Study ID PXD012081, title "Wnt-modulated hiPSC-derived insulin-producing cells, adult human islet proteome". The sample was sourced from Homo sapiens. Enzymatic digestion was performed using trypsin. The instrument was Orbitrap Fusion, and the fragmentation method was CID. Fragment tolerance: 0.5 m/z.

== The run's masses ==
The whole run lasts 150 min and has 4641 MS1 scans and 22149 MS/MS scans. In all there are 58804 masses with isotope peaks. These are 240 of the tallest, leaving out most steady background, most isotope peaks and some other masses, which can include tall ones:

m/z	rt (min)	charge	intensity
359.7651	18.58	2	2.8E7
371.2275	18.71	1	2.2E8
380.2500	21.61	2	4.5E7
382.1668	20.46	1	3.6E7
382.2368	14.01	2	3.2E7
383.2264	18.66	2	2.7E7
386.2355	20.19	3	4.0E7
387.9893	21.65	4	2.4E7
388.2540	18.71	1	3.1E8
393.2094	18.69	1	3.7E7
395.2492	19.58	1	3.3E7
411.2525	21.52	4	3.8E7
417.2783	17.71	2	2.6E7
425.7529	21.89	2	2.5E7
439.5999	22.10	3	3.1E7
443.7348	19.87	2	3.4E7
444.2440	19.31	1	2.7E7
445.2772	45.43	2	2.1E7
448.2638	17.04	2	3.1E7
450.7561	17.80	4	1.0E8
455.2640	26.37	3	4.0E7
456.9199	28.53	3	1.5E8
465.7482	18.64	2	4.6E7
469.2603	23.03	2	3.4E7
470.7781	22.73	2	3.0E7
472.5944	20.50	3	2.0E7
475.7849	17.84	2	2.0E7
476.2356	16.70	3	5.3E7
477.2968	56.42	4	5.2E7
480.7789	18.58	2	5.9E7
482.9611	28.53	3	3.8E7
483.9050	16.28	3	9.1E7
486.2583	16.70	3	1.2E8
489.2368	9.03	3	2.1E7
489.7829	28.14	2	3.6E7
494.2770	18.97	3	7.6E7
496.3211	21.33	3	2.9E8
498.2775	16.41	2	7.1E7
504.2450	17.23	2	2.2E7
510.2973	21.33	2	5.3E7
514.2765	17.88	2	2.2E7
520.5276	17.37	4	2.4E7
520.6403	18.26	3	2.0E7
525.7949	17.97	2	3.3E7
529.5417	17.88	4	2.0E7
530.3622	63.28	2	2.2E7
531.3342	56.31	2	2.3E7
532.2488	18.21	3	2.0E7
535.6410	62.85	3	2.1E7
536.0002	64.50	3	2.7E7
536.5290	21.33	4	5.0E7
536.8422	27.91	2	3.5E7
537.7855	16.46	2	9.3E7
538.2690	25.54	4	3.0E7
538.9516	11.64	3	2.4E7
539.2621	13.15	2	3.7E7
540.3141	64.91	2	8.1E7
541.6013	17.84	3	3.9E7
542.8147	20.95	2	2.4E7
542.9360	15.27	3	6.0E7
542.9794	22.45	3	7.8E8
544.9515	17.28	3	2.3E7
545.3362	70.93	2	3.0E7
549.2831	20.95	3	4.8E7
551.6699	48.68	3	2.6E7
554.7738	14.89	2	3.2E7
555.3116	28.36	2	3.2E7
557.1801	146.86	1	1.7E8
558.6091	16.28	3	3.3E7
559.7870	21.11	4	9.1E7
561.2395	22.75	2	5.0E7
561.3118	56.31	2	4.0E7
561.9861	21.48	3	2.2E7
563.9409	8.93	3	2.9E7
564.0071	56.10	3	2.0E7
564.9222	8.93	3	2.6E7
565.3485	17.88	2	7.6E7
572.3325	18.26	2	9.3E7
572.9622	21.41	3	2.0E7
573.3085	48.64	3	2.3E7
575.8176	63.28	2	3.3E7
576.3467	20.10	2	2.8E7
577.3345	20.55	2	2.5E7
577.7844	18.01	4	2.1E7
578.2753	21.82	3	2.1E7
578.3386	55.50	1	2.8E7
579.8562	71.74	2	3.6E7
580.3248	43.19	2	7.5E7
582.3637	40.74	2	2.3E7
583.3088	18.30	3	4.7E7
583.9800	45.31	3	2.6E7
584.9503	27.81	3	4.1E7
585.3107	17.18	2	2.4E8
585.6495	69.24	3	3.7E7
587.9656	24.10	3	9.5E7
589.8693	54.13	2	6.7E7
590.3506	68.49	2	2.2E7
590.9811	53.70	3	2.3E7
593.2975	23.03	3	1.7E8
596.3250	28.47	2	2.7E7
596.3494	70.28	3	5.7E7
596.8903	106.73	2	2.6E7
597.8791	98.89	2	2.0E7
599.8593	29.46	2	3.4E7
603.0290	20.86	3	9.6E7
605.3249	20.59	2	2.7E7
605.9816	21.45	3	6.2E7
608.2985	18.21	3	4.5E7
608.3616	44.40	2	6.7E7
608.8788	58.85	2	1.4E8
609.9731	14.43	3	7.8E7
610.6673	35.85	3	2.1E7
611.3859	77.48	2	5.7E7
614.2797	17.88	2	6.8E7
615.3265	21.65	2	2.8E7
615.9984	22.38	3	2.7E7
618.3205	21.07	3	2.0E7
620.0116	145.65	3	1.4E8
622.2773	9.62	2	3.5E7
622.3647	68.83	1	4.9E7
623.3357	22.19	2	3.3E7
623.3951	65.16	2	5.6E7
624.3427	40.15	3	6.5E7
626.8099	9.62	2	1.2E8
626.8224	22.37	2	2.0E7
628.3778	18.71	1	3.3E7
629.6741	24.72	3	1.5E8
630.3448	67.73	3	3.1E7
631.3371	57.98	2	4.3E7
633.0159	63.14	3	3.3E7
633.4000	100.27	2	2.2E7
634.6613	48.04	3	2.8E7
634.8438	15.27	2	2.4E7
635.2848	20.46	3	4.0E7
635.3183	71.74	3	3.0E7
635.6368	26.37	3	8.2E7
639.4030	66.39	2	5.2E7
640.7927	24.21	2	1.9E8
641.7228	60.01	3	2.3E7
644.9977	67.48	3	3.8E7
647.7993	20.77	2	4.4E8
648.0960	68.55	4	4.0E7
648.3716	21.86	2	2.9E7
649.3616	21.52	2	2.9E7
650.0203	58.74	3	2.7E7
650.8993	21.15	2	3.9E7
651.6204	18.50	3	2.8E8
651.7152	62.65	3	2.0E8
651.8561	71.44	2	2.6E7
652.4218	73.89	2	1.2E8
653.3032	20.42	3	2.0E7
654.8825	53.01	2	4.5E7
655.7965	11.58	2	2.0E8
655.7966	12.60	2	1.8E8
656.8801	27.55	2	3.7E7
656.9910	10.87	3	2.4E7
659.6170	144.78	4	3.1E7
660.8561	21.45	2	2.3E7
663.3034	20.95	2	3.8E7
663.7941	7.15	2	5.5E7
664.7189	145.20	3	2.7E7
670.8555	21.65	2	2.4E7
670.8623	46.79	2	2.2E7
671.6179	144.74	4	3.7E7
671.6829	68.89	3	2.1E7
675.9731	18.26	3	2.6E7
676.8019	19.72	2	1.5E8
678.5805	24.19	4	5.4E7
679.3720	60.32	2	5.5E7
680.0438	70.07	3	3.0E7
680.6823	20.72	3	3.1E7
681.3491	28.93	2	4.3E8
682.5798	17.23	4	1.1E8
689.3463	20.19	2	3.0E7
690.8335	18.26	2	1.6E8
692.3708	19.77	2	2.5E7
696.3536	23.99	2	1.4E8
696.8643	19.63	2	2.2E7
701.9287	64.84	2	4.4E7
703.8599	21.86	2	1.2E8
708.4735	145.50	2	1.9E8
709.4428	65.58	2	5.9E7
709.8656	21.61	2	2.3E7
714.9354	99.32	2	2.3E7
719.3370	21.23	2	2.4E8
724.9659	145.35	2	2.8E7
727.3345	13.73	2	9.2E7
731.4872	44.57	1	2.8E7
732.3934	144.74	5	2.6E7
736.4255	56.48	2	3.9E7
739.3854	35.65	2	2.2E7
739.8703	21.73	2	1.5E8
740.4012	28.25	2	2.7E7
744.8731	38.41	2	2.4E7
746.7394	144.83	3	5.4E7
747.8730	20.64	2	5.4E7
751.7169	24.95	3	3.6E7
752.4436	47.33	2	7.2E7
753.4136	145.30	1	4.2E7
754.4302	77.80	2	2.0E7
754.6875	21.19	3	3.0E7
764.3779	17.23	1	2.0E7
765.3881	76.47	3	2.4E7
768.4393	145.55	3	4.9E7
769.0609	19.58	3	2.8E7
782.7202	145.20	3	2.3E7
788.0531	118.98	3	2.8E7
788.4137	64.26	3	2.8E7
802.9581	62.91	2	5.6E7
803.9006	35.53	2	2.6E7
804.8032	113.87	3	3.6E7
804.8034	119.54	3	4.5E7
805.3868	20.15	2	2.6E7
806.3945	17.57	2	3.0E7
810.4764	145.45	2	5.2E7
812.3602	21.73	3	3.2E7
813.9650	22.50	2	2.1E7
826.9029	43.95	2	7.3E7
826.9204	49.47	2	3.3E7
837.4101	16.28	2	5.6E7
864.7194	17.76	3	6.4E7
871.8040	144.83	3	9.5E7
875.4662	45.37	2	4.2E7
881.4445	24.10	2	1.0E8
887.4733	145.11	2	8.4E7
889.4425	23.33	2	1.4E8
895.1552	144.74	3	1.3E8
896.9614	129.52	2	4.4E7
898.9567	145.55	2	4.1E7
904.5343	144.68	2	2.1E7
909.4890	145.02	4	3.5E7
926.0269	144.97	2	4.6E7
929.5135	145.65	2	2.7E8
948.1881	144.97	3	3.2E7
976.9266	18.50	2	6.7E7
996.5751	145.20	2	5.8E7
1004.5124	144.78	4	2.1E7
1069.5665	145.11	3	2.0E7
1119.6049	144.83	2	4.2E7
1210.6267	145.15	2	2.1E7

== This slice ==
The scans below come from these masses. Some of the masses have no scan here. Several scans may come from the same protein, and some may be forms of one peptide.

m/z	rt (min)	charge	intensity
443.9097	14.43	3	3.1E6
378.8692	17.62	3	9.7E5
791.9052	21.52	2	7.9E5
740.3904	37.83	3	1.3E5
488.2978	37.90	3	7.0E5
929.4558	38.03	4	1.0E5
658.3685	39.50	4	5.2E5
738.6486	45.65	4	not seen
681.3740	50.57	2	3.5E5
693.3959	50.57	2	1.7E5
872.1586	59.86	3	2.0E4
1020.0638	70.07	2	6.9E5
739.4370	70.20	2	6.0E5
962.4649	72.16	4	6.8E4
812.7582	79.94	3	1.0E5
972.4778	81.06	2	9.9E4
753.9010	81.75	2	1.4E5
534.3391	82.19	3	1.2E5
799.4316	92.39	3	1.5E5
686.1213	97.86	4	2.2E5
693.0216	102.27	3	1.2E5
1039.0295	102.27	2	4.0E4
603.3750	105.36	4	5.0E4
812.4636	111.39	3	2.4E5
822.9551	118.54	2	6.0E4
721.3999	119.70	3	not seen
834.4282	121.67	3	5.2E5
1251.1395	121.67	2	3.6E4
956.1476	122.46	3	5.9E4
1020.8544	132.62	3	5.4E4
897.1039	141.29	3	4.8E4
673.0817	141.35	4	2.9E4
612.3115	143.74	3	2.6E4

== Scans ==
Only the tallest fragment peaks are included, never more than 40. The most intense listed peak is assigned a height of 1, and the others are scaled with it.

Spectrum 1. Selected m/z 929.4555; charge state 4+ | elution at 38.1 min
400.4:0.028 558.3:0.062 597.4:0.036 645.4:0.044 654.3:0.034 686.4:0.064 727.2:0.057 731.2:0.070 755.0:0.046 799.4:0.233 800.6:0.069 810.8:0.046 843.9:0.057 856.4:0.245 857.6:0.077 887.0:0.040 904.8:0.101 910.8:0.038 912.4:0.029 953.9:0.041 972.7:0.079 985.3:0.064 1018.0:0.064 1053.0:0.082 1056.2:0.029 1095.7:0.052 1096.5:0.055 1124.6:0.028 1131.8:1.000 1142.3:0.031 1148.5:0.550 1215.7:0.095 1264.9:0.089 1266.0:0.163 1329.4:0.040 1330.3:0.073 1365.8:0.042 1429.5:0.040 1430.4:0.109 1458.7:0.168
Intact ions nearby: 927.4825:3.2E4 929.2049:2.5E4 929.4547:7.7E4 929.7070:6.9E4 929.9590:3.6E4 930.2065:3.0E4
Assignments:
* 645.4 = y6
* 799.4 = y8
* 400.4 = y8^2+
* 856.4 = y9
* 953.9 = y20^2+
* 1053.0 = y32^3+
* 686.4 = b5
* 912.4 = b7
* 904.8 = b16^2+
* 1131.8 = b21^2+
* 1264.9 = b24^2+
* 1429.5 = b27^2+
* 1458.7 = b28^2+
* 1148.5 = b34^3+
* 1215.7 = b23^2+ or y25-18^2+
Best match: [+229.1629]-SSPGQPEAGPEGAQERPSQAAPAVEAEGPGSSQAPR isolated at M+1 (uncertain)
From: Alpha-taxilin (TXLNA, P40222), if the peptide is right

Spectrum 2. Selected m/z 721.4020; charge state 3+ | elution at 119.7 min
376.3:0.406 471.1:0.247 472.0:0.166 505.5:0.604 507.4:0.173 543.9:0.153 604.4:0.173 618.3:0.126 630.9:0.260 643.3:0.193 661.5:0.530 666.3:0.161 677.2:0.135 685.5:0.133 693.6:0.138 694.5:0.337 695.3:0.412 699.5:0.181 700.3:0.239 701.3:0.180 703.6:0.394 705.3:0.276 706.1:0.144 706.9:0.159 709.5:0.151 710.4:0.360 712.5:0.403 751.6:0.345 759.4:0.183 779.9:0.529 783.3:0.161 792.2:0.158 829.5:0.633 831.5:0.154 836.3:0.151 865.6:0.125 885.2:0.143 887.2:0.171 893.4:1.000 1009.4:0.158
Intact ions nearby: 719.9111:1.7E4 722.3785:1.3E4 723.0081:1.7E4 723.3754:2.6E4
Assignments:
* 376.3 = y1
* 505.5 = y2
* 604.4 = y3
* 661.5 = y4
* 831.5 = y6
* 695.3 = b13^2+
* 751.6 = b14^2+
* 779.9 = b15^2+
* 829.5 = b16^2+
* 885.2 = b17-18^2+
Best match: [+229.1629]-SGAAQGLAEVM[+15.9949]AGLGVEK[+229.1629] (probable)
From: Stalled ribosome sensor GCN1 (GCN1, Q92616)

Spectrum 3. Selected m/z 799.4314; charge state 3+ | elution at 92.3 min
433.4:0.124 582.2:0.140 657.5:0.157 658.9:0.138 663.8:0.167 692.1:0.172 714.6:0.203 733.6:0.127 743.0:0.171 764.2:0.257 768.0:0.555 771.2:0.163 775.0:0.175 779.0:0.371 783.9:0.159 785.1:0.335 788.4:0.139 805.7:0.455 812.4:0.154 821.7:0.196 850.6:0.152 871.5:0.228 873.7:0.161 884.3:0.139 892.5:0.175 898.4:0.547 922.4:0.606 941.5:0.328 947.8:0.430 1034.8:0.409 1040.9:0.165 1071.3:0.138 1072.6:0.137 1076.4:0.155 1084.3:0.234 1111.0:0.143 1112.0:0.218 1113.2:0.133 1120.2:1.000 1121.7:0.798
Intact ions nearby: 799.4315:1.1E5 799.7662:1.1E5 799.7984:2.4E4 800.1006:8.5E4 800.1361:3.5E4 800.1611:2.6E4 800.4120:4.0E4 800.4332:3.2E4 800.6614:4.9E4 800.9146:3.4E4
Assignments:
* 812.4 = y7
* 1034.8 = y16^2+
* 692.1 = b8^2+
* 898.4 = b12^2+
* 947.8 = b13^2+
* 1040.9 = b14^2+
* 1076.4 = b15^2+
* 1112.0 = b16^2+
* 733.6 = b9-18^2+
* 783.9 = b10-18^2+
Best match: [+229.1629]-VNC[+57.0215]SDK[+229.1629]YGTTPLVWAAR (secure)
From: Kinase D-interacting substrate of 220 kDa (KIDINS220, Q9ULH0)

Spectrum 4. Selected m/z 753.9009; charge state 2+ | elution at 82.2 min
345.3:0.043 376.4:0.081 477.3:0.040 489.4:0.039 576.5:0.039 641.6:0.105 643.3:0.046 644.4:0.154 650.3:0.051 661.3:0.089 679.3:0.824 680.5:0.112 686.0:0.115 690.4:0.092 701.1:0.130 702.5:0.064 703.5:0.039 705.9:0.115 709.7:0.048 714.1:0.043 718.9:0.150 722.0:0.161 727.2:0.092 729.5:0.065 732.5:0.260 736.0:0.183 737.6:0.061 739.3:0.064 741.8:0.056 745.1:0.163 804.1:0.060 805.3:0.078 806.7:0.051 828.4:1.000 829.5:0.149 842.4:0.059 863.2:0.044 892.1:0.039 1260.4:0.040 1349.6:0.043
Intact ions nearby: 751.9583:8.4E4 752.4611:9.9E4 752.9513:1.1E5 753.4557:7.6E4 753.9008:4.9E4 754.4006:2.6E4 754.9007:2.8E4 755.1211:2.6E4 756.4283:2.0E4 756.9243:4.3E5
Assignments:
* 702.5 = y5
* 690.4 = b4
* 805.3 = b5
* 745.1 = p-18^2+
Best match: [+229.1629]-M[+15.9949]IVTDIYNHR (uncertain)
From: Ubiquitin carboxyl-terminal hydrolase 15 (USP15, Q9Y4E8), if the peptide is right

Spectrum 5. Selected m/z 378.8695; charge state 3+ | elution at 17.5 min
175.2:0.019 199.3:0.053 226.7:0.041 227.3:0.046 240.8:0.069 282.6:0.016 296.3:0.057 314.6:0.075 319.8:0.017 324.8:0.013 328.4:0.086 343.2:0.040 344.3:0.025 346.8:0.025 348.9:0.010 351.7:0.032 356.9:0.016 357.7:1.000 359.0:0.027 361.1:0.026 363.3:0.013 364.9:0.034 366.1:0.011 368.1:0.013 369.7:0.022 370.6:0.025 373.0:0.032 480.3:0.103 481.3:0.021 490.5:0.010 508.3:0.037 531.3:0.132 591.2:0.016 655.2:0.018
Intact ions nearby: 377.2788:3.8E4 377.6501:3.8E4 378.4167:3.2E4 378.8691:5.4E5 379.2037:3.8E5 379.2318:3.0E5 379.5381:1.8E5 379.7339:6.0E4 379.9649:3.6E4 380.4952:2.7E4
Assignments:
* 508.3 = y4
* 328.4 = y5^2+
* 343.2 = b1
* 480.3 = b2
* 240.8 = b2^2+
* 373.0 = p-18^3+
* 481.3 = b2 M+1
Best match: [+229.1629]-LHM[+15.9949]EGFR (probable)
From: Protein lin-28 homolog A (LIN28A, Q9H9Z2)

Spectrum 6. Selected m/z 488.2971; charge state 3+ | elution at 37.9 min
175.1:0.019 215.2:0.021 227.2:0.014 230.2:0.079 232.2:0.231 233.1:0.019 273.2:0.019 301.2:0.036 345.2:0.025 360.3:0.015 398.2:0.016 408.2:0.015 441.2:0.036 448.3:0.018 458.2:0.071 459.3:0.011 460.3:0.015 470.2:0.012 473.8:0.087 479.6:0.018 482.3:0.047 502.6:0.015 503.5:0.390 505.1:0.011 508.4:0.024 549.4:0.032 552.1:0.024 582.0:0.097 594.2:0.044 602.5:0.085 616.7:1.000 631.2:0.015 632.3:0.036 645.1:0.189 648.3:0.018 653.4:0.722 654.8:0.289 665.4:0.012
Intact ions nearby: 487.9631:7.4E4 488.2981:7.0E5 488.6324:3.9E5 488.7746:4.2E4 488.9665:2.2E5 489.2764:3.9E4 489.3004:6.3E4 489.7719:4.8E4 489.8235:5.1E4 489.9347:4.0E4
Assignments:
* 232.2 = y2
* 458.2 = y4
* 508.4 = y7^2+
* 582.0 = y8^2+
* 301.2 = b1
* 549.4 = b3
* 503.5 = b5^2+
* 552.1 = b6^2+
* 616.7 = b7^2+
* 645.1 = b8^2+
* 215.2 = y2-17
* 441.2 = y4-17
* 482.3 = p-18^3+
* 459.3 = y4 M+1
Best match: [+229.1629]-AFTVK[+229.1629]PEGR (secure)
From: RUS family member 1 (RUSF1, Q96GQ5)

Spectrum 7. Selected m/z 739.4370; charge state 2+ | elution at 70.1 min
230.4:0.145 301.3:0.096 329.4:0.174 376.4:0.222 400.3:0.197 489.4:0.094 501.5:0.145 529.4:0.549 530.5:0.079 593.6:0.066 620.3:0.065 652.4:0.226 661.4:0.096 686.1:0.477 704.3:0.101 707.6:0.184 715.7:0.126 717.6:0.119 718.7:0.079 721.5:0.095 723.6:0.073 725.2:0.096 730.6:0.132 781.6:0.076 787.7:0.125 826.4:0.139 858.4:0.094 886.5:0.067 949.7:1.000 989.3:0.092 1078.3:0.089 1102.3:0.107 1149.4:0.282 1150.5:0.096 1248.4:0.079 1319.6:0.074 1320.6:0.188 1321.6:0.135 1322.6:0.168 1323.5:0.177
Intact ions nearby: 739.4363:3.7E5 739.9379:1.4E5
Assignments:
* 376.4 = y1
* 489.4 = y2
* 652.4 = y3
* 781.6 = y4
* 949.7 = y6
* 329.4 = b1
* 400.3 = b2
* 529.4 = b3
* 826.4 = b6
* 301.3 = a1
* 501.5 = a3
* 730.6 = p-18^2+
* 530.5 = b3 M+1
Best match: [+229.1629]-VAEPAEYLK[+229.1629] (secure)
From: Zinc finger protein 516 (ZNF516, Q92618)

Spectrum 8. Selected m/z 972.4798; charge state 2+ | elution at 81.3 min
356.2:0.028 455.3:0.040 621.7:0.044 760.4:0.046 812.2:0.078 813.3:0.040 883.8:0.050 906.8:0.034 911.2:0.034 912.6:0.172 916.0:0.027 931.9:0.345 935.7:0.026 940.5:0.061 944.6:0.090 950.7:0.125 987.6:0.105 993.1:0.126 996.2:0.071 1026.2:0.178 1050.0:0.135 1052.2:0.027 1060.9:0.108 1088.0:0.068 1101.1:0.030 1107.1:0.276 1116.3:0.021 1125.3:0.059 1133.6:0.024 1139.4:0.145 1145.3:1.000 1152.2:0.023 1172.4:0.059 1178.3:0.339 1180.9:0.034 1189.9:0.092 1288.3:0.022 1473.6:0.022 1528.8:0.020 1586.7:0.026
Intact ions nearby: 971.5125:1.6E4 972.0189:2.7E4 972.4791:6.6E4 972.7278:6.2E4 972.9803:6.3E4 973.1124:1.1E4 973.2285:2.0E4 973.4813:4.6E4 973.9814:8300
Assignments:
* 455.3 = b2-17
* 987.6 = b8-18
Best match: [+229.1629]-ELGQGSFGMVYEGNAR (uncertain)
From: Insulin receptor (INSR, P06213), if the peptide is right

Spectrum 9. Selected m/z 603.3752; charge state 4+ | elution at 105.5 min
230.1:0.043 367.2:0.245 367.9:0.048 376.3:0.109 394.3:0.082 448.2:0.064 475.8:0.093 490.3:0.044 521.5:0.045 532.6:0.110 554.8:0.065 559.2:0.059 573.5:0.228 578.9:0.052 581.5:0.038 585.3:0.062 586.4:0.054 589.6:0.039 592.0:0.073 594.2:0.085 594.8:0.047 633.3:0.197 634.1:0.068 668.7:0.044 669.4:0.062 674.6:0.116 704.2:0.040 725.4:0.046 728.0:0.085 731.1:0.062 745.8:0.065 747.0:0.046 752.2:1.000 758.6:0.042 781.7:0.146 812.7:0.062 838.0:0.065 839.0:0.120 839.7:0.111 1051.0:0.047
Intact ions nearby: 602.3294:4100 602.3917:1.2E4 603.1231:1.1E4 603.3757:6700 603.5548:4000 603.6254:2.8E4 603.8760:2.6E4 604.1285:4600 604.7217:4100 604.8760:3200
Assignments:
* 376.3 = y1
* 367.2 = y2^2+
* 573.5 = y6^2+
* 674.6 = y8^2+
* 731.1 = y9^2+
* 812.7 = y10^2+
* 394.3 = b3^2+
* 475.8 = b4^2+
* 532.6 = b5^2+
* 633.3 = b7^2+
* 725.4 = b9^2+
* 781.7 = b10^2+
* 839.7 = b11^2+
Best match: [+229.1629]-AK[+229.1629]EYLSDALLDK[+229.1629]K[+229.1629] (secure)
From: Kinase D-interacting substrate of 220 kDa (KIDINS220, Q9ULH0)

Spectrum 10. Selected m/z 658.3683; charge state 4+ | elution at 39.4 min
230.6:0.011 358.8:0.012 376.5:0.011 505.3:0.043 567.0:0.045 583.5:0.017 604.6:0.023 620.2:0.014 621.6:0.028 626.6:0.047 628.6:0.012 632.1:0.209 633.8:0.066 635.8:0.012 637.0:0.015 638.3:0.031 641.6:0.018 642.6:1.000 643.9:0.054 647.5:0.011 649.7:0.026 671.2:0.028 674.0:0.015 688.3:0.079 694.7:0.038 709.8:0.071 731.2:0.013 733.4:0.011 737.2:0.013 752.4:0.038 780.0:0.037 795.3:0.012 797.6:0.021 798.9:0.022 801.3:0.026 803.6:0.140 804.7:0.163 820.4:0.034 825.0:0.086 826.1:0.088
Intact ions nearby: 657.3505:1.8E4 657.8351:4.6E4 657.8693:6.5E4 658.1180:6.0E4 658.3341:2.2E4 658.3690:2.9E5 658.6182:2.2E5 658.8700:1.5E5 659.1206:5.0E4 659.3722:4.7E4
Assignments:
* 505.3 = y2
* 820.4 = y5
* 804.7 = b5
* 803.6 = y5-17
Best match: [+229.1629]-M[+15.9949]VQEAEK[+229.1629]YK[+229.1629]AEDEK[+229.1629] (secure)
From: Heat shock cognate 71 kDa protein (HSPA8, P11142)

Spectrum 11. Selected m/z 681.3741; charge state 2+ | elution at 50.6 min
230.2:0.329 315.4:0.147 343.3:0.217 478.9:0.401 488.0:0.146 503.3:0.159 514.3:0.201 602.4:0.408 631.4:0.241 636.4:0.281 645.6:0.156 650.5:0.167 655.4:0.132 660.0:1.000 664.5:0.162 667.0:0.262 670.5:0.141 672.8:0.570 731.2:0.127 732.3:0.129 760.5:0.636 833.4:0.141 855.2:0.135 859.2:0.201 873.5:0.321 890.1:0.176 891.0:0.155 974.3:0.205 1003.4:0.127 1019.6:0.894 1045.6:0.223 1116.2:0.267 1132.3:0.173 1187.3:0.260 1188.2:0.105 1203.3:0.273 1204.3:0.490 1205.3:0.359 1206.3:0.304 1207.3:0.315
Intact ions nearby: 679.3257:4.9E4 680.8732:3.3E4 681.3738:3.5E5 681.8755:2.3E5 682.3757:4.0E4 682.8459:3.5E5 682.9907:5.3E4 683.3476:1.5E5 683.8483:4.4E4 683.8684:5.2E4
Assignments:
* 602.4 = y6
* 1019.6 = y9
* 343.3 = b1
* 503.3 = b2
* 631.4 = b3
* 760.5 = b4
* 873.5 = b5
* 1045.6 = b7
* 315.4 = a1
* 672.8 = p-18^2+
Best match: [+229.1629]-IC[+57.0215]QELTAAAR (probable)
From: Threonine--tRNA ligase, mitochondrial (TARS2, Q9BW92)

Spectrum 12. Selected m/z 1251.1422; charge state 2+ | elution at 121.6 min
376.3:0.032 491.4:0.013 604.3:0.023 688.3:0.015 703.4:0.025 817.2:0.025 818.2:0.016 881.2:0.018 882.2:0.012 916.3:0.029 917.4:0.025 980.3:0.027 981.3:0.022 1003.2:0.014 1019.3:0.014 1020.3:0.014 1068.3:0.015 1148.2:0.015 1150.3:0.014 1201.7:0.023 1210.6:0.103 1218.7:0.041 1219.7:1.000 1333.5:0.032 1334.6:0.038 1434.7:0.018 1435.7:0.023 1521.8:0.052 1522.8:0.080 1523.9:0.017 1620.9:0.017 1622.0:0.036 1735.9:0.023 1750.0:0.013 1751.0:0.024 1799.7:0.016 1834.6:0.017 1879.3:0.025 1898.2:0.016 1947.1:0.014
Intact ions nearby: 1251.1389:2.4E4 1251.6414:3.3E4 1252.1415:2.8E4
Assignments:
* 376.3 = y1
* 604.3 = y3
* 703.4 = y4
* 1333.5 = y10
* 1521.8 = y12
* 980.3 = b6
Best match: [+229.1629]-M[+15.9949]FVEEVSTGQEC[+57.0215]GVVLDK[+229.1629] (probable)
From: Alanine--tRNA ligase, cytoplasmic (AARS1, P49588)

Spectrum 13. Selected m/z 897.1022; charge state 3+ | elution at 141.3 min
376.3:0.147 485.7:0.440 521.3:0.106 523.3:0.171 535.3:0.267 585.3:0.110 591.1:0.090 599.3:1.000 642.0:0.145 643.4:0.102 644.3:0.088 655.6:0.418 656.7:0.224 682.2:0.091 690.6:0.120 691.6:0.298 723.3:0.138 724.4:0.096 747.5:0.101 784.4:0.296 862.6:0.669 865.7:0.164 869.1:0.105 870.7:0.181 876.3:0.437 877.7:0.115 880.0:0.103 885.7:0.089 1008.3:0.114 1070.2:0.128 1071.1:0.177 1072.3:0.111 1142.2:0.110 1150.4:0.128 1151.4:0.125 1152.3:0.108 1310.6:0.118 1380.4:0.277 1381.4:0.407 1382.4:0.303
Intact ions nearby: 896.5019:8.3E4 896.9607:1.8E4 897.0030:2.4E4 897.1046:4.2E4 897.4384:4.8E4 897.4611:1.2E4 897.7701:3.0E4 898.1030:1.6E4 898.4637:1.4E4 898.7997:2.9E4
Assignments:
* 1380.4 = y12
* 747.5 = y13^2+
* 485.7 = b6^2+
* 599.3 = b8^2+
* 655.6 = b9^2+
* 885.7 = b13^2+
* 1150.4 = b18^2+
Best match: [+229.1629]-ILNHFDVQLPESM[+15.9949]EDDGLSER (probable)
From: Small subunit processome component 20 homolog (UTP20, O75691)

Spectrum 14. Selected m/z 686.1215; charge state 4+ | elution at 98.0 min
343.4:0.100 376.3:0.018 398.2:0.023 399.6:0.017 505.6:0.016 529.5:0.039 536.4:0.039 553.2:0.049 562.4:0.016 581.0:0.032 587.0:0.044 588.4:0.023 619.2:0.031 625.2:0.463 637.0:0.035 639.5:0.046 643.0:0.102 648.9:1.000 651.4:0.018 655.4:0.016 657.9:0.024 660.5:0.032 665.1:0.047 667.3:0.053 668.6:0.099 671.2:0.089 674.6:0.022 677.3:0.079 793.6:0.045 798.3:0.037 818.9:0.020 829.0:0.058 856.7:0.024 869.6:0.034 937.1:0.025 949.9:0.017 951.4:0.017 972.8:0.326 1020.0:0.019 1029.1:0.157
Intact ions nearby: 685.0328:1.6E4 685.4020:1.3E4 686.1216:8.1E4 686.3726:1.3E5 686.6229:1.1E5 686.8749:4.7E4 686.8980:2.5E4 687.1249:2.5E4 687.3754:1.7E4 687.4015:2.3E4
Assignments:
* 588.4 = y5
* 343.4 = y6^2+
* 798.3 = y7
* 869.6 = y8
* 793.6 = b10^2+
* 829.0 = b11^2+
* 937.1 = b13^2+
* 625.2 = b13^3+
* 972.8 = b14^2+
* 648.9 = b14^3+
* 1029.1 = b15^2+
* 667.3 = y6-18
* 643.0 = b14-18^3+ or b14-17^3+
Best match: [+229.1629]-HLDGK[+229.1629]DENFAATDAIPSNVLR (secure)
From: M-phase phosphoprotein 8 (MPHOSPH8, Q99549)

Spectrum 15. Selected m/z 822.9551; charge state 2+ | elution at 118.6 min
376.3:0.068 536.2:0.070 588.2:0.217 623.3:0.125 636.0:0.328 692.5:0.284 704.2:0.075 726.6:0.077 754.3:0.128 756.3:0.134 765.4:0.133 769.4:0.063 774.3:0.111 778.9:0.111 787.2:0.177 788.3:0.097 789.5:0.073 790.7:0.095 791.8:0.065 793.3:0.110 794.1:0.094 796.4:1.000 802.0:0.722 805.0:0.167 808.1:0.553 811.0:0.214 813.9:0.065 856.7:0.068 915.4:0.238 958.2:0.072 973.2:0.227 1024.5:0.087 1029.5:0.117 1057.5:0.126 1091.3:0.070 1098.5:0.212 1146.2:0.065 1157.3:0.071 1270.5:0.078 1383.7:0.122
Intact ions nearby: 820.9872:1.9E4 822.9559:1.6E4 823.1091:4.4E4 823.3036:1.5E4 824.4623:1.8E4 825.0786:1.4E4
Assignments:
* 1057.5 = y10
* 588.2 = b4
* 756.3 = b6
* 1029.5 = b9
* 1270.5 = b11
* 1383.7 = b12
* 813.9 = p-18^2+
Best match: [+229.1629]-TGSLPASSVQLLQD (secure)
From: Arf-GAP with SH3 domain, ANK repeat and PH domain-containing protein 3 (ASAP3, Q8TDY4)

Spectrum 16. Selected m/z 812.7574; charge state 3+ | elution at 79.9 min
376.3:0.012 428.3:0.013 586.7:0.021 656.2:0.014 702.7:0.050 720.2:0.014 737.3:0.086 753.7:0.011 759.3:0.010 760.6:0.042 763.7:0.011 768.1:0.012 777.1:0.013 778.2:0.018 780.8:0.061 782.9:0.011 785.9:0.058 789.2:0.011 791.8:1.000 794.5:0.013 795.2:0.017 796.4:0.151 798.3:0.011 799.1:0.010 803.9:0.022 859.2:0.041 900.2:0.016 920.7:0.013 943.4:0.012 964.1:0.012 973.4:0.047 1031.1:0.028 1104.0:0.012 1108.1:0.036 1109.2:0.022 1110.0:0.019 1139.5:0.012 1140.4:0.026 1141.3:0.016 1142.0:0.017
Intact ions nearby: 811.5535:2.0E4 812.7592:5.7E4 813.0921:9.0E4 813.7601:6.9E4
Assignments:
* 586.7 = y5^2+
* 737.3 = y8^2+
* 859.2 = y10^2+
* 973.4 = y12^2+
* 796.4 = y4-18
Best match: [+229.1629]-M[+15.9949]DLDEDTAEK[+229.1629]FYQK[+229.1629] (probable)
From: 3-keto-steroid reductase/17-beta-hydroxysteroid dehydrogenase 7 (HSD17B7, P56937)

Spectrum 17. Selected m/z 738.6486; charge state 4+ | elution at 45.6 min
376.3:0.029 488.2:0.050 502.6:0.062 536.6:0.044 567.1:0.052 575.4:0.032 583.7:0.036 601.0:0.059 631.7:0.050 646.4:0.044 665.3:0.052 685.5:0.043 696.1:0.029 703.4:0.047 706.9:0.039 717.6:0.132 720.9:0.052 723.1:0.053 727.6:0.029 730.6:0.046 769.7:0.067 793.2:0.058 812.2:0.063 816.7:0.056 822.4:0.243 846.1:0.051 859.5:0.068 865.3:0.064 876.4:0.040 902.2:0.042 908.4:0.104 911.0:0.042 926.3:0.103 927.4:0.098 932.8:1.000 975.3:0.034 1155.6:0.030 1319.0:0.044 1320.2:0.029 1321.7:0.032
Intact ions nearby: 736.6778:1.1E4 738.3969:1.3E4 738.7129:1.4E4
Assignments:
* 376.3 = y1
* 575.4 = y3
* 646.4 = y4
* 502.6 = y5^2+
* 696.1 = y8^2+
* 812.2 = y10^2+
* 876.4 = y11^2+
* 822.4 = y15^3+
* 488.2 = b2
* 536.6 = b5^2+
* 601.0 = b6^2+
* 846.1 = b10^2+
Best match: [+229.1629]-EEPK[+229.1629]EEEMTEEEK[+229.1629]AAQK[+229.1629] (secure)
From: Transcription elongation regulator 1 (TCERG1, O14776)

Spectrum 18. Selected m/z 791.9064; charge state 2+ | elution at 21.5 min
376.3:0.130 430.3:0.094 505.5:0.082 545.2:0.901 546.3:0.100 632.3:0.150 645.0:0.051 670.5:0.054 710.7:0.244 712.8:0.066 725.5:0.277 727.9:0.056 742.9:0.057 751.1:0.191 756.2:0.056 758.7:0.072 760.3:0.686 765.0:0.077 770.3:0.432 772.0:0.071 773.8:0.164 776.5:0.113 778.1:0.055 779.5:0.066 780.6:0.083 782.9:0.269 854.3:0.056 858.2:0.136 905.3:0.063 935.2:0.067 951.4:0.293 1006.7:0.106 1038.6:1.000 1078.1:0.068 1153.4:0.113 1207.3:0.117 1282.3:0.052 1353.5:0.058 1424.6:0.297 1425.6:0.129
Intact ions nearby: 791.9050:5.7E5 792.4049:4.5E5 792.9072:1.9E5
Assignments:
* 376.3 = y1
* 505.5 = y2
* 725.5 = y4
* 854.3 = y5
* 951.4 = y6
* 1038.6 = y7
* 1153.4 = y8
* 430.3 = b2
* 545.2 = b3
* 632.3 = b4
* 858.2 = b6
* 782.9 = p-18^2+
* 546.3 = b3 M+1
Best match: [+229.1629]-AEDSPEGYEK[+229.1629] (secure)
From: Receptor-type tyrosine-protein phosphatase-like N (PTPRN, Q16849)

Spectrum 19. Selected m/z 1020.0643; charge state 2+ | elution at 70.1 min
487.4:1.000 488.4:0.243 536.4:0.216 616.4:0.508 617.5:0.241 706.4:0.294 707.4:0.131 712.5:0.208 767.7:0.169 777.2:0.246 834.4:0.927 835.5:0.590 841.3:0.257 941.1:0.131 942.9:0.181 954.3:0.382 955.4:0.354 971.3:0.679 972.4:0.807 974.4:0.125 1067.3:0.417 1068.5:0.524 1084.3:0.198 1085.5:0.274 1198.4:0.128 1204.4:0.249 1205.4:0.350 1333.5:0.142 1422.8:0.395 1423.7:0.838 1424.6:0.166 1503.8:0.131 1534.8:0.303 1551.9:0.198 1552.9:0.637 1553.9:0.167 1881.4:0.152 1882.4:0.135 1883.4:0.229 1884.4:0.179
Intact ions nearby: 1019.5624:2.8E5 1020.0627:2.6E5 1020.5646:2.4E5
Assignments:
* 536.4 = y2
* 706.4 = y4
* 777.2 = y5
* 834.4 = y6
* 971.3 = y7
* 1084.3 = y8
* 1422.8 = y11
* 1551.9 = y12
* 487.4 = b3
* 616.4 = b4
* 841.3 = b6
* 954.3 = b7
* 1067.3 = b8
* 1204.4 = b9
* 488.4 = b3 M+1
* 617.5 = b4 M+1
* 707.4 = y4 M+1
* 835.5 = y6 M+1
Best match: [+229.1629]-AADEPQLLHGAGIC[+57.0215]K[+229.1629] isolated at M+1 (secure)
From: Protein lin-28 homolog A (LIN28A, Q9H9Z2)

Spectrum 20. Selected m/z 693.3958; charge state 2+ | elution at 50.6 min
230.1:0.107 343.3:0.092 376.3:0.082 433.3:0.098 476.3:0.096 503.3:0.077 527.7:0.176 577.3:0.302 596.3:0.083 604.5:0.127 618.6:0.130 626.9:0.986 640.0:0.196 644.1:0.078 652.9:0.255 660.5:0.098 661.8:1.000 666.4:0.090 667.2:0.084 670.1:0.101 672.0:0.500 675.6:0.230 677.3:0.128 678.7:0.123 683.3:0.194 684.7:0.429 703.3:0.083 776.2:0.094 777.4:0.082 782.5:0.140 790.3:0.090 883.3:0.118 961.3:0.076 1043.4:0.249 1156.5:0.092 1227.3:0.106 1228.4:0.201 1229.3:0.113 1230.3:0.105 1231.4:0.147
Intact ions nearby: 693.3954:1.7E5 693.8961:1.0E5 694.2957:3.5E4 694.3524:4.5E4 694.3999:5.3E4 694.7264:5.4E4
Assignments:
* 376.3 = y1
* 433.3 = y2
* 596.3 = y3
* 683.3 = y4
* 782.5 = y5
* 883.3 = y6
* 1043.4 = y7
* 343.3 = b1
* 503.3 = b2
* 604.5 = b3
* 703.3 = b4
* 790.3 = b5
* 666.4 = y4-17
* 684.7 = p-18^2+
Best match: [+229.1629]-LC[+57.0215]TVSYGK[+229.1629] (secure)
From: General transcription and DNA repair factor IIH helicase/translocase subunit XPB (ERCC3, P19447)

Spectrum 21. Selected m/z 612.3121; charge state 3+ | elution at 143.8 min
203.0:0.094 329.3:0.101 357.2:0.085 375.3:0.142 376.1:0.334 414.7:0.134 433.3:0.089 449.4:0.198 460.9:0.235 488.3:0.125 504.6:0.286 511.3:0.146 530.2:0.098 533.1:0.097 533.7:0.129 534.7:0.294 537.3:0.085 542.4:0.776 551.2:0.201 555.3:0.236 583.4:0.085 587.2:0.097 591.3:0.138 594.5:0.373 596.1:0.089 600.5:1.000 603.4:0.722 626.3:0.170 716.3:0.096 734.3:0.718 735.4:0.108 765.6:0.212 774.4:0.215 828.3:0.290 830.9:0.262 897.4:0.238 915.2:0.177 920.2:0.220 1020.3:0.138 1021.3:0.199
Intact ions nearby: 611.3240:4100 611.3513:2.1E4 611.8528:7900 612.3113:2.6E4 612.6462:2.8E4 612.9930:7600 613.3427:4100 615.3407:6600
Assignments:
* 488.3 = y4
* 603.4 = y5
* 734.3 = y6
* 460.9 = y7^2+
* 504.6 = y8^2+
* 329.3 = b1
* 555.3 = b3
* 626.3 = b4
* 828.3 = b6
* 915.2 = b7
* 551.2 = b8^2+
* 774.4 = b12^2+
* 830.9 = b13^2+
* 537.3 = b3-18
* 897.4 = b7-18
* 449.4 = b7-18^2+
* 542.4 = b8-18^2+
* 765.6 = b12-18^2+
* 735.4 = y6 M+1
Best match: [+229.1629]-VPEAN[+0.9840]SSWMDTVIR (probable)
From: Dihydrolipoyllysine-residue acetyltransferase component of pyruvate dehydrogenase complex, mitochondrial (DLAT, P10515)

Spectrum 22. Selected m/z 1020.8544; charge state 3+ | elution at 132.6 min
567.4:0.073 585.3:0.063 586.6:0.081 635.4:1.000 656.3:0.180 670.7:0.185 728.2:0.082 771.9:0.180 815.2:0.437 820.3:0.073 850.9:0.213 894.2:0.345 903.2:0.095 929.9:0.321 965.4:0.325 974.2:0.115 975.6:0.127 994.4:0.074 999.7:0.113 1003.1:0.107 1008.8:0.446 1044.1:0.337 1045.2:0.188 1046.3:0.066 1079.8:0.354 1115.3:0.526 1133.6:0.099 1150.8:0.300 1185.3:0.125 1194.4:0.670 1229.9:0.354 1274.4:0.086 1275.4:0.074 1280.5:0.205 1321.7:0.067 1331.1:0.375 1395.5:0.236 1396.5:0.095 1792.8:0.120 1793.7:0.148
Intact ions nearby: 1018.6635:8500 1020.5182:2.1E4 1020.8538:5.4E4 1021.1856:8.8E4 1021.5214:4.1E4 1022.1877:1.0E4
Assignments:
* 586.6 = y8^2+
* 670.7 = y10^2+
* 728.2 = y11^2+
* 850.9 = y14^2+
* 894.2 = y15^2+
* 929.9 = y16^2+
* 965.4 = y17^2+
* 1008.8 = y18^2+
* 1044.1 = y19^2+
* 1079.8 = y20^2+
* 1115.3 = y21^2+
* 1150.8 = y22^2+
* 1194.4 = y23^2+
* 1229.9 = y24^2+
* 820.3 = y24^3+
* 1280.5 = y25^2+
* 1331.1 = y26^2+
* 903.2 = b10
* 974.2 = b11
* 1274.4 = b15
* 1792.8 = b21
* 994.4 = b23^2+
* 1395.5 = b28^2+
* 585.3 = b6-18
* 999.7 = y18-18^2+ or y18-17^2+
* 1185.3 = b14-18 or y23-18^2+
* 1275.4 = b15 M+1
* 1793.7 = b21 M+1
Best match: [+42.0106]-ADTATTASAAAASAASASSDAPPFQLGK[+229.1629]PR (secure)
From: Sideroflexin-5 (SFXN5, Q8TD22)

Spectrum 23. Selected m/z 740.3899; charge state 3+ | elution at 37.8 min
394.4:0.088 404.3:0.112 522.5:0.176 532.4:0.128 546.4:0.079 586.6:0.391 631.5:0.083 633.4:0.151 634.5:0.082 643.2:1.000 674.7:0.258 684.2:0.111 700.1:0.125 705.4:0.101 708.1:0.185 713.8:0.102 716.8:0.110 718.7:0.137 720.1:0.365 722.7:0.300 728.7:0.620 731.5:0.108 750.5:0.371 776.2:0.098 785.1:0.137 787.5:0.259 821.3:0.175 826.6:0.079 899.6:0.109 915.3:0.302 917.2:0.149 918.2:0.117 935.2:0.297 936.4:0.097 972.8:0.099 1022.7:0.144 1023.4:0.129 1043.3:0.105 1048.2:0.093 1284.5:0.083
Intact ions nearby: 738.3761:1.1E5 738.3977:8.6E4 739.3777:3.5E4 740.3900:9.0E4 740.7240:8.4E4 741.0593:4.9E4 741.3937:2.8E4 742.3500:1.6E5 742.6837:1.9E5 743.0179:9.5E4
Assignments:
* 404.3 = y3
* 532.4 = y4
* 633.4 = y5
* 720.1 = y6
* 821.3 = y7
* 716.8 = y12^2+
* 546.4 = b3
* 787.5 = b5
* 915.3 = b6
* 586.6 = b8^2+
* 643.2 = b9^2+
* 700.1 = b10^2+
* 750.5 = b11^2+
* 972.8 = b15^2+
* 1023.4 = b16^2+
* 708.1 = y12-18^2+
* 785.1 = b12-18^2+
* 899.6 = b14-18^2+
* 634.5 = y5 M+1
Best match: [+229.1629]-STQQLQQQLNTSTQQTR (secure)
From: Ankyrin repeat domain-containing protein 11 (ANKRD11, Q6UB99)

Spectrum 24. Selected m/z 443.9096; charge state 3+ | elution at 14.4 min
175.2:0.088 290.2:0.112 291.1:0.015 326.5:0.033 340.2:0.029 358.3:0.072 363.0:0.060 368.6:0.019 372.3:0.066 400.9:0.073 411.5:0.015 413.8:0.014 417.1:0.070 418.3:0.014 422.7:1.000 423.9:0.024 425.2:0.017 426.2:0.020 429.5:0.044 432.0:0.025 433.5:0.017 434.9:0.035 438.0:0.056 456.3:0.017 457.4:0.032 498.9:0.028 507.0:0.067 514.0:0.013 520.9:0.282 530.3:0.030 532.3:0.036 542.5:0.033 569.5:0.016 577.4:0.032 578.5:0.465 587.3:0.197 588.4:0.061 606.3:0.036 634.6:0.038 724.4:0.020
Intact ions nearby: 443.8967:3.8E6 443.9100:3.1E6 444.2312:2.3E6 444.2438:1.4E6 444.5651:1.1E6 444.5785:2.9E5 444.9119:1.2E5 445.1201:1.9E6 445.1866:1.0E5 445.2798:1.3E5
Assignments:
* 175.2 = y1
* 530.3 = y4
* 587.3 = y5
* 724.4 = y6
* 358.3 = b1
* 606.3 = b3
* 372.3 = b4^2+
* 400.9 = b5^2+
* 457.4 = b6^2+
* 578.5 = b8^2+
* 588.4 = y5 M+1
Best match: [+229.1629]-QTM[+15.9949]HGILER (secure)
From: Fructose-2,6-bisphosphatase TIGAR (TIGAR, Q9NQ88)

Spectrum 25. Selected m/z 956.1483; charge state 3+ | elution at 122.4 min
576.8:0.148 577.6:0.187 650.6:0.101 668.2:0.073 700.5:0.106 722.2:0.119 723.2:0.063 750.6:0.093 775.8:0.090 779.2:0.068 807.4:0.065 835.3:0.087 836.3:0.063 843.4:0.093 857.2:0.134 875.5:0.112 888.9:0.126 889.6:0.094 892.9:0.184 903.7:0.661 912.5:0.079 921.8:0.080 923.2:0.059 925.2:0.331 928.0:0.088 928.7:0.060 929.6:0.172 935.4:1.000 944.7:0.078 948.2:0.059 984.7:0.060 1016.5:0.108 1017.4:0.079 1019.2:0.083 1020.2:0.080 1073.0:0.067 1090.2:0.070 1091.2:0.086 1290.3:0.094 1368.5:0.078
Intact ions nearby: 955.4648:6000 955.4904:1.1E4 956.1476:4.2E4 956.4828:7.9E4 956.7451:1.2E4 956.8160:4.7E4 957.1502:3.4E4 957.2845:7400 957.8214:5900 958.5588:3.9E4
Assignments:
* 722.2 = y5
* 835.3 = y6
* 948.2 = y7
* 576.8 = b6^2+
* 650.6 = b7^2+
* 750.6 = b9^2+
* 807.4 = b11^2+
* 888.9 = b12^2+
* 1016.5 = b15^2+
* 1073.0 = b16^2+
* 723.2 = y5 M+1
Best match: [+229.1629]-AK[+229.1629]YESDM[+15.9949]VTGGYAALINLC[+57.0215]C[+57.0215]R (secure)
From: Leucine-rich PPR motif-containing protein, mitochondrial (LRPPRC, P42704)

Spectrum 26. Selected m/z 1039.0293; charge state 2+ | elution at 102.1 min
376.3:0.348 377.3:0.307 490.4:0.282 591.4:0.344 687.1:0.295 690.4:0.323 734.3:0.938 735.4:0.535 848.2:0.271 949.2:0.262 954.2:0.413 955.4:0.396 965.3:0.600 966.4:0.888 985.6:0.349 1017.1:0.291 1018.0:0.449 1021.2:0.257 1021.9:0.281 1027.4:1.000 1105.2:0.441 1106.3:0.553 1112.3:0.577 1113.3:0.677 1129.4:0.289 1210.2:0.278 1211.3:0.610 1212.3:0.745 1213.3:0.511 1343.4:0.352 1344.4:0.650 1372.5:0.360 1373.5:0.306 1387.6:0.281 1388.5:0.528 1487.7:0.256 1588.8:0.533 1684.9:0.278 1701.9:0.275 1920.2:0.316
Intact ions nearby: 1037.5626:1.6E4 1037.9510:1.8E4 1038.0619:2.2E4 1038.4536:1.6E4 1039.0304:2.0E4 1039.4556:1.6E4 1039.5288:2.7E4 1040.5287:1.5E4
Assignments:
* 376.3 = y1
* 734.3 = y4
* 848.2 = y5
* 949.2 = y6
* 1112.3 = y7
* 1387.6 = y9
* 490.4 = b2
* 591.4 = b3
* 690.4 = b4
* 965.3 = b6
* 1343.4 = b9
* 1701.9 = b12
* 1684.9 = b12-17
* 735.4 = y4 M+1
Best match: [+229.1629]-FITVC[+57.0215]DYTNPC[+57.0215]TK[+229.1629] (secure)
From: Myeloid differentiation primary response protein MyD88 (MYD88, Q99836)

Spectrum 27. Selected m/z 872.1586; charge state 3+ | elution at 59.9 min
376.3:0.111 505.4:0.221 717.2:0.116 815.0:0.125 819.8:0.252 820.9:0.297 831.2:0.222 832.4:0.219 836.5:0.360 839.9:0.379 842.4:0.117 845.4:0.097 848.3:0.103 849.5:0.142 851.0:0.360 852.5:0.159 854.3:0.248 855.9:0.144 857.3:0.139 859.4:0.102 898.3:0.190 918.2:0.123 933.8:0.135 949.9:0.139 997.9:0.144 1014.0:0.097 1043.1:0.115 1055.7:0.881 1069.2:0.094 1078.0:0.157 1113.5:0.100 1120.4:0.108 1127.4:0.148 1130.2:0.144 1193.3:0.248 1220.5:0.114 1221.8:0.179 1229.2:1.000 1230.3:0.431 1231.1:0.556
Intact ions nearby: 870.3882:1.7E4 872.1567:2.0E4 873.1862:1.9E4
Assignments:
* 376.3 = y1
* 505.4 = y2
* 849.5 = y8^2+
* 949.9 = y10^2+
* 1014.0 = y11^2+
* 1078.0 = y12^2+
* 717.2 = b4
* 898.3 = b9^2+
* 933.8 = b10^2+
* 997.9 = b11^2+
* 1055.7 = b12^2+
* 1120.4 = b13^2+
* 1069.2 = y12-18^2+
Best match: [+229.1629]-MVQEAEK[+229.1629]YK[+229.1629]AEDEK[+229.1629] (secure)
From: Heat shock cognate 71 kDa protein (HSPA8, P11142)

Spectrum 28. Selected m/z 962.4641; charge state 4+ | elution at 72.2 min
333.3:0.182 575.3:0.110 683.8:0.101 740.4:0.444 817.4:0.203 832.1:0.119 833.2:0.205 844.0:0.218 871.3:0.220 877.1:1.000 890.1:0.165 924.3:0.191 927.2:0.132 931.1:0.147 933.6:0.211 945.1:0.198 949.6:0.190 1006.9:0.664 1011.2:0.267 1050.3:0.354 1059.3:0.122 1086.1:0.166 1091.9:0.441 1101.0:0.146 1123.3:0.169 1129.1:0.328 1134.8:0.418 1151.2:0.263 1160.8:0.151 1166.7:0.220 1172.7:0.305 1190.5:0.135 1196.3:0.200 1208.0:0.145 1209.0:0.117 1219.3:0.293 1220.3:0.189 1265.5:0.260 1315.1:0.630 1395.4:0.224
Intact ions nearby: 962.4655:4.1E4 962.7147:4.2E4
Assignments:
* 575.3 = y5
* 817.4 = y7
* 945.1 = y8
* 1059.3 = y9
* 1219.3 = y10
* 740.4 = b9^2+
* 1006.9 = b14^2+
* 1050.3 = b15^2+
* 1101.0 = b16^2+
* 1151.2 = b17^2+
* 1208.0 = b18^2+
* 1265.5 = b19^2+
* 1315.1 = b20^2+
* 927.2 = y8-18
* 1220.3 = y10 M+1
Best match: [+229.1629]-K[+229.1629]FDEGENSLGQNSFSTTNNVC[+57.0215]NQNQEIASR (secure)
From: Membrane-bound glycerophospholipid O-acyltransferase 2 (MBOAT2, Q6ZWT7)

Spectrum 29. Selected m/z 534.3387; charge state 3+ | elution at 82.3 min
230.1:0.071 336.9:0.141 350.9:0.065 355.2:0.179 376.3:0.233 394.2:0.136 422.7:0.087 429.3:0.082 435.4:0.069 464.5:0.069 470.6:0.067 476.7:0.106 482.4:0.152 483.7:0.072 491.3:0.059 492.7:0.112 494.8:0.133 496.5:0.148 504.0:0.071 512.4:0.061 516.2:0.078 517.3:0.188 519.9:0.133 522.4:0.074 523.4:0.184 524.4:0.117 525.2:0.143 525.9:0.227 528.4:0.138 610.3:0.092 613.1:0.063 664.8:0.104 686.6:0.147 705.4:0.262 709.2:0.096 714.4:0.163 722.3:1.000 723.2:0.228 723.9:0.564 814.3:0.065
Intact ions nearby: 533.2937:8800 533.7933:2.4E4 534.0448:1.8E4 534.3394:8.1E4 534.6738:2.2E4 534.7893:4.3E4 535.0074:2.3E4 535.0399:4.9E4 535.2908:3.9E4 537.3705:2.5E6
Assignments:
* 376.3 = y1
* 523.4 = y2
* 422.7 = y5^2+ or b4^2+
* 686.6 = b2 or y3
Best match: [+229.1629]-K[+229.1629]VASAYFK[+229.1629] (probable)
From: Solute carrier family 13 member 1 (SLC13A1, Q9BZW2)

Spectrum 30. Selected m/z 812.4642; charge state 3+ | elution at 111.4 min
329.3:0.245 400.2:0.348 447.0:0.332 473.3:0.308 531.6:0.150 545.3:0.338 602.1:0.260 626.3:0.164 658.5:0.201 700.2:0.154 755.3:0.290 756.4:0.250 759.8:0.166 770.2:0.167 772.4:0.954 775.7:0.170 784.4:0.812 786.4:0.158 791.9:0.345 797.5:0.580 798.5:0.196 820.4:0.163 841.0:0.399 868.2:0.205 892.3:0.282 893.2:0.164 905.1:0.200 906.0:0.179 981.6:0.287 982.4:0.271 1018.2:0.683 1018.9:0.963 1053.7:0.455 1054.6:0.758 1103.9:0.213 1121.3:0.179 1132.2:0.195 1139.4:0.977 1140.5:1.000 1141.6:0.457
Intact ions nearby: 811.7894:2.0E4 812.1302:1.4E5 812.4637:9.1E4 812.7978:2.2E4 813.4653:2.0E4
Assignments: nothing assigned
Best match: none found

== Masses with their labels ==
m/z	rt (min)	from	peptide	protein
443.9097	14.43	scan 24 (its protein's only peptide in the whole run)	[+229.1629]-QTM[+15.9949]HGILER	TIGAR (rests on one peptide)
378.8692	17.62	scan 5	[+229.1629]-LHM[+15.9949]EGFR	LIN28A
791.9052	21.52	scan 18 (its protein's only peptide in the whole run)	[+229.1629]-AEDSPEGYEK[+229.1629]	PTPRN (rests on one peptide)
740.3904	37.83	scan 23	[+229.1629]-STQQLQQQLNTSTQQTR	ANKRD11
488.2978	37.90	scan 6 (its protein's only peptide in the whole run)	[+229.1629]-AFTVK[+229.1629]PEGR	RUSF1 (rests on one peptide)
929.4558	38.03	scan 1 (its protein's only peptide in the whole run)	[+229.1629]-SSPGQPEAGPEGAQERPSQAAPAVEAEGPGSSQAPR isolated at M+1 (only a guess)	TXLNA, if the peptide is right (rests on one peptide)
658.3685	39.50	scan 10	[+229.1629]-M[+15.9949]VQEAEK[+229.1629]YK[+229.1629]AEDEK[+229.1629]	HSPA8
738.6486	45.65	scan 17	[+229.1629]-EEPK[+229.1629]EEEMTEEEK[+229.1629]AAQK[+229.1629]	TCERG1
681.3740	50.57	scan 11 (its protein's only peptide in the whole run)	[+229.1629]-IC[+57.0215]QELTAAAR	TARS2 (rests on one peptide)
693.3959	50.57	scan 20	[+229.1629]-LC[+57.0215]TVSYGK[+229.1629]	ERCC3
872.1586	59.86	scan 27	[+229.1629]-MVQEAEK[+229.1629]YK[+229.1629]AEDEK[+229.1629]	HSPA8
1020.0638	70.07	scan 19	[+229.1629]-AADEPQLLHGAGIC[+57.0215]K[+229.1629] isolated at M+1	LIN28A
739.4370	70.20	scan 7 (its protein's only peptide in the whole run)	[+229.1629]-VAEPAEYLK[+229.1629]	ZNF516 (rests on one peptide)
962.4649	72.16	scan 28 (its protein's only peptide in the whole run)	[+229.1629]-K[+229.1629]FDEGENSLGQNSFSTTNNVC[+57.0215]NQNQEIASR	MBOAT2 (rests on one peptide)
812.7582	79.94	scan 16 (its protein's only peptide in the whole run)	[+229.1629]-M[+15.9949]DLDEDTAEK[+229.1629]FYQK[+229.1629]	HSD17B7 (rests on one peptide)
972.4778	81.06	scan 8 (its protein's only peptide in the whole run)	[+229.1629]-ELGQGSFGMVYEGNAR (uncertain)	INSR, if the peptide is right (rests on one peptide)
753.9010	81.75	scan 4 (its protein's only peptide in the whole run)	[+229.1629]-M[+15.9949]IVTDIYNHR (uncertain)	USP15, if the peptide is right (rests on one peptide)
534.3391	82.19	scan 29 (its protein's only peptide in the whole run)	[+229.1629]-K[+229.1629]VASAYFK[+229.1629]	SLC13A1 (rests on one peptide)
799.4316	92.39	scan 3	[+229.1629]-VNC[+57.0215]SDK[+229.1629]YGTTPLVWAAR	KIDINS220
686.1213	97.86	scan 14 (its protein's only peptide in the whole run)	[+229.1629]-HLDGK[+229.1629]DENFAATDAIPSNVLR	MPHOSPH8 (rests on one peptide)
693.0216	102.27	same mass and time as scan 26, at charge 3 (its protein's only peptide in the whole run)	[+229.1629]-FITVC[+57.0215]DYTNPC[+57.0215]TK[+229.1629]	MYD88 (rests on one peptide)
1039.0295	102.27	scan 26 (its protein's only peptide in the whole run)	[+229.1629]-FITVC[+57.0215]DYTNPC[+57.0215]TK[+229.1629]	MYD88 (rests on one peptide)
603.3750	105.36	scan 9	[+229.1629]-AK[+229.1629]EYLSDALLDK[+229.1629]K[+229.1629]	KIDINS220
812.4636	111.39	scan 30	not assigned	-
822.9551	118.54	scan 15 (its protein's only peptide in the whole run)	[+229.1629]-TGSLPASSVQLLQD	ASAP3 (rests on one peptide)
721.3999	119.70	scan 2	[+229.1629]-SGAAQGLAEVM[+15.9949]AGLGVEK[+229.1629]	GCN1
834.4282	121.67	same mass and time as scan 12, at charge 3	[+229.1629]-M[+15.9949]FVEEVSTGQEC[+57.0215]GVVLDK[+229.1629]	AARS1
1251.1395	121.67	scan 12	[+229.1629]-M[+15.9949]FVEEVSTGQEC[+57.0215]GVVLDK[+229.1629]	AARS1
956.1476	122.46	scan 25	[+229.1629]-AK[+229.1629]YESDM[+15.9949]VTGGYAALINLC[+57.0215]C[+57.0215]R	LRPPRC
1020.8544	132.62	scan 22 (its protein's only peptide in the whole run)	[+42.0106]-ADTATTASAAAASAASASSDAPPFQLGK[+229.1629]PR	SFXN5 (rests on one peptide)
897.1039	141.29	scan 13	[+229.1629]-ILNHFDVQLPESM[+15.9949]EDDGLSER	UTP20
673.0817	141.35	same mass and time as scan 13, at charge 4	[+229.1629]-ILNHFDVQLPESM[+15.9949]EDDGLSER	UTP20
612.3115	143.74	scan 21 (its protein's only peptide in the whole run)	[+229.1629]-VPEAN[+0.9840]SSWMDTVIR	DLAT (rests on one peptide)

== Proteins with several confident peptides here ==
- Scans 3 and 9: 2 peptides of Kinase D-interacting substrate of 220 kDa (KIDINS220, Q9ULH0). These scans cover residues 163-179 and 1569-1581 of its 1771 residues.
- Scans 5 and 19: 2 peptides of Protein lin-28 homolog A (LIN28A, Q9H9Z2). These scans cover residues 31-45 and 79-85 of its 209 residues.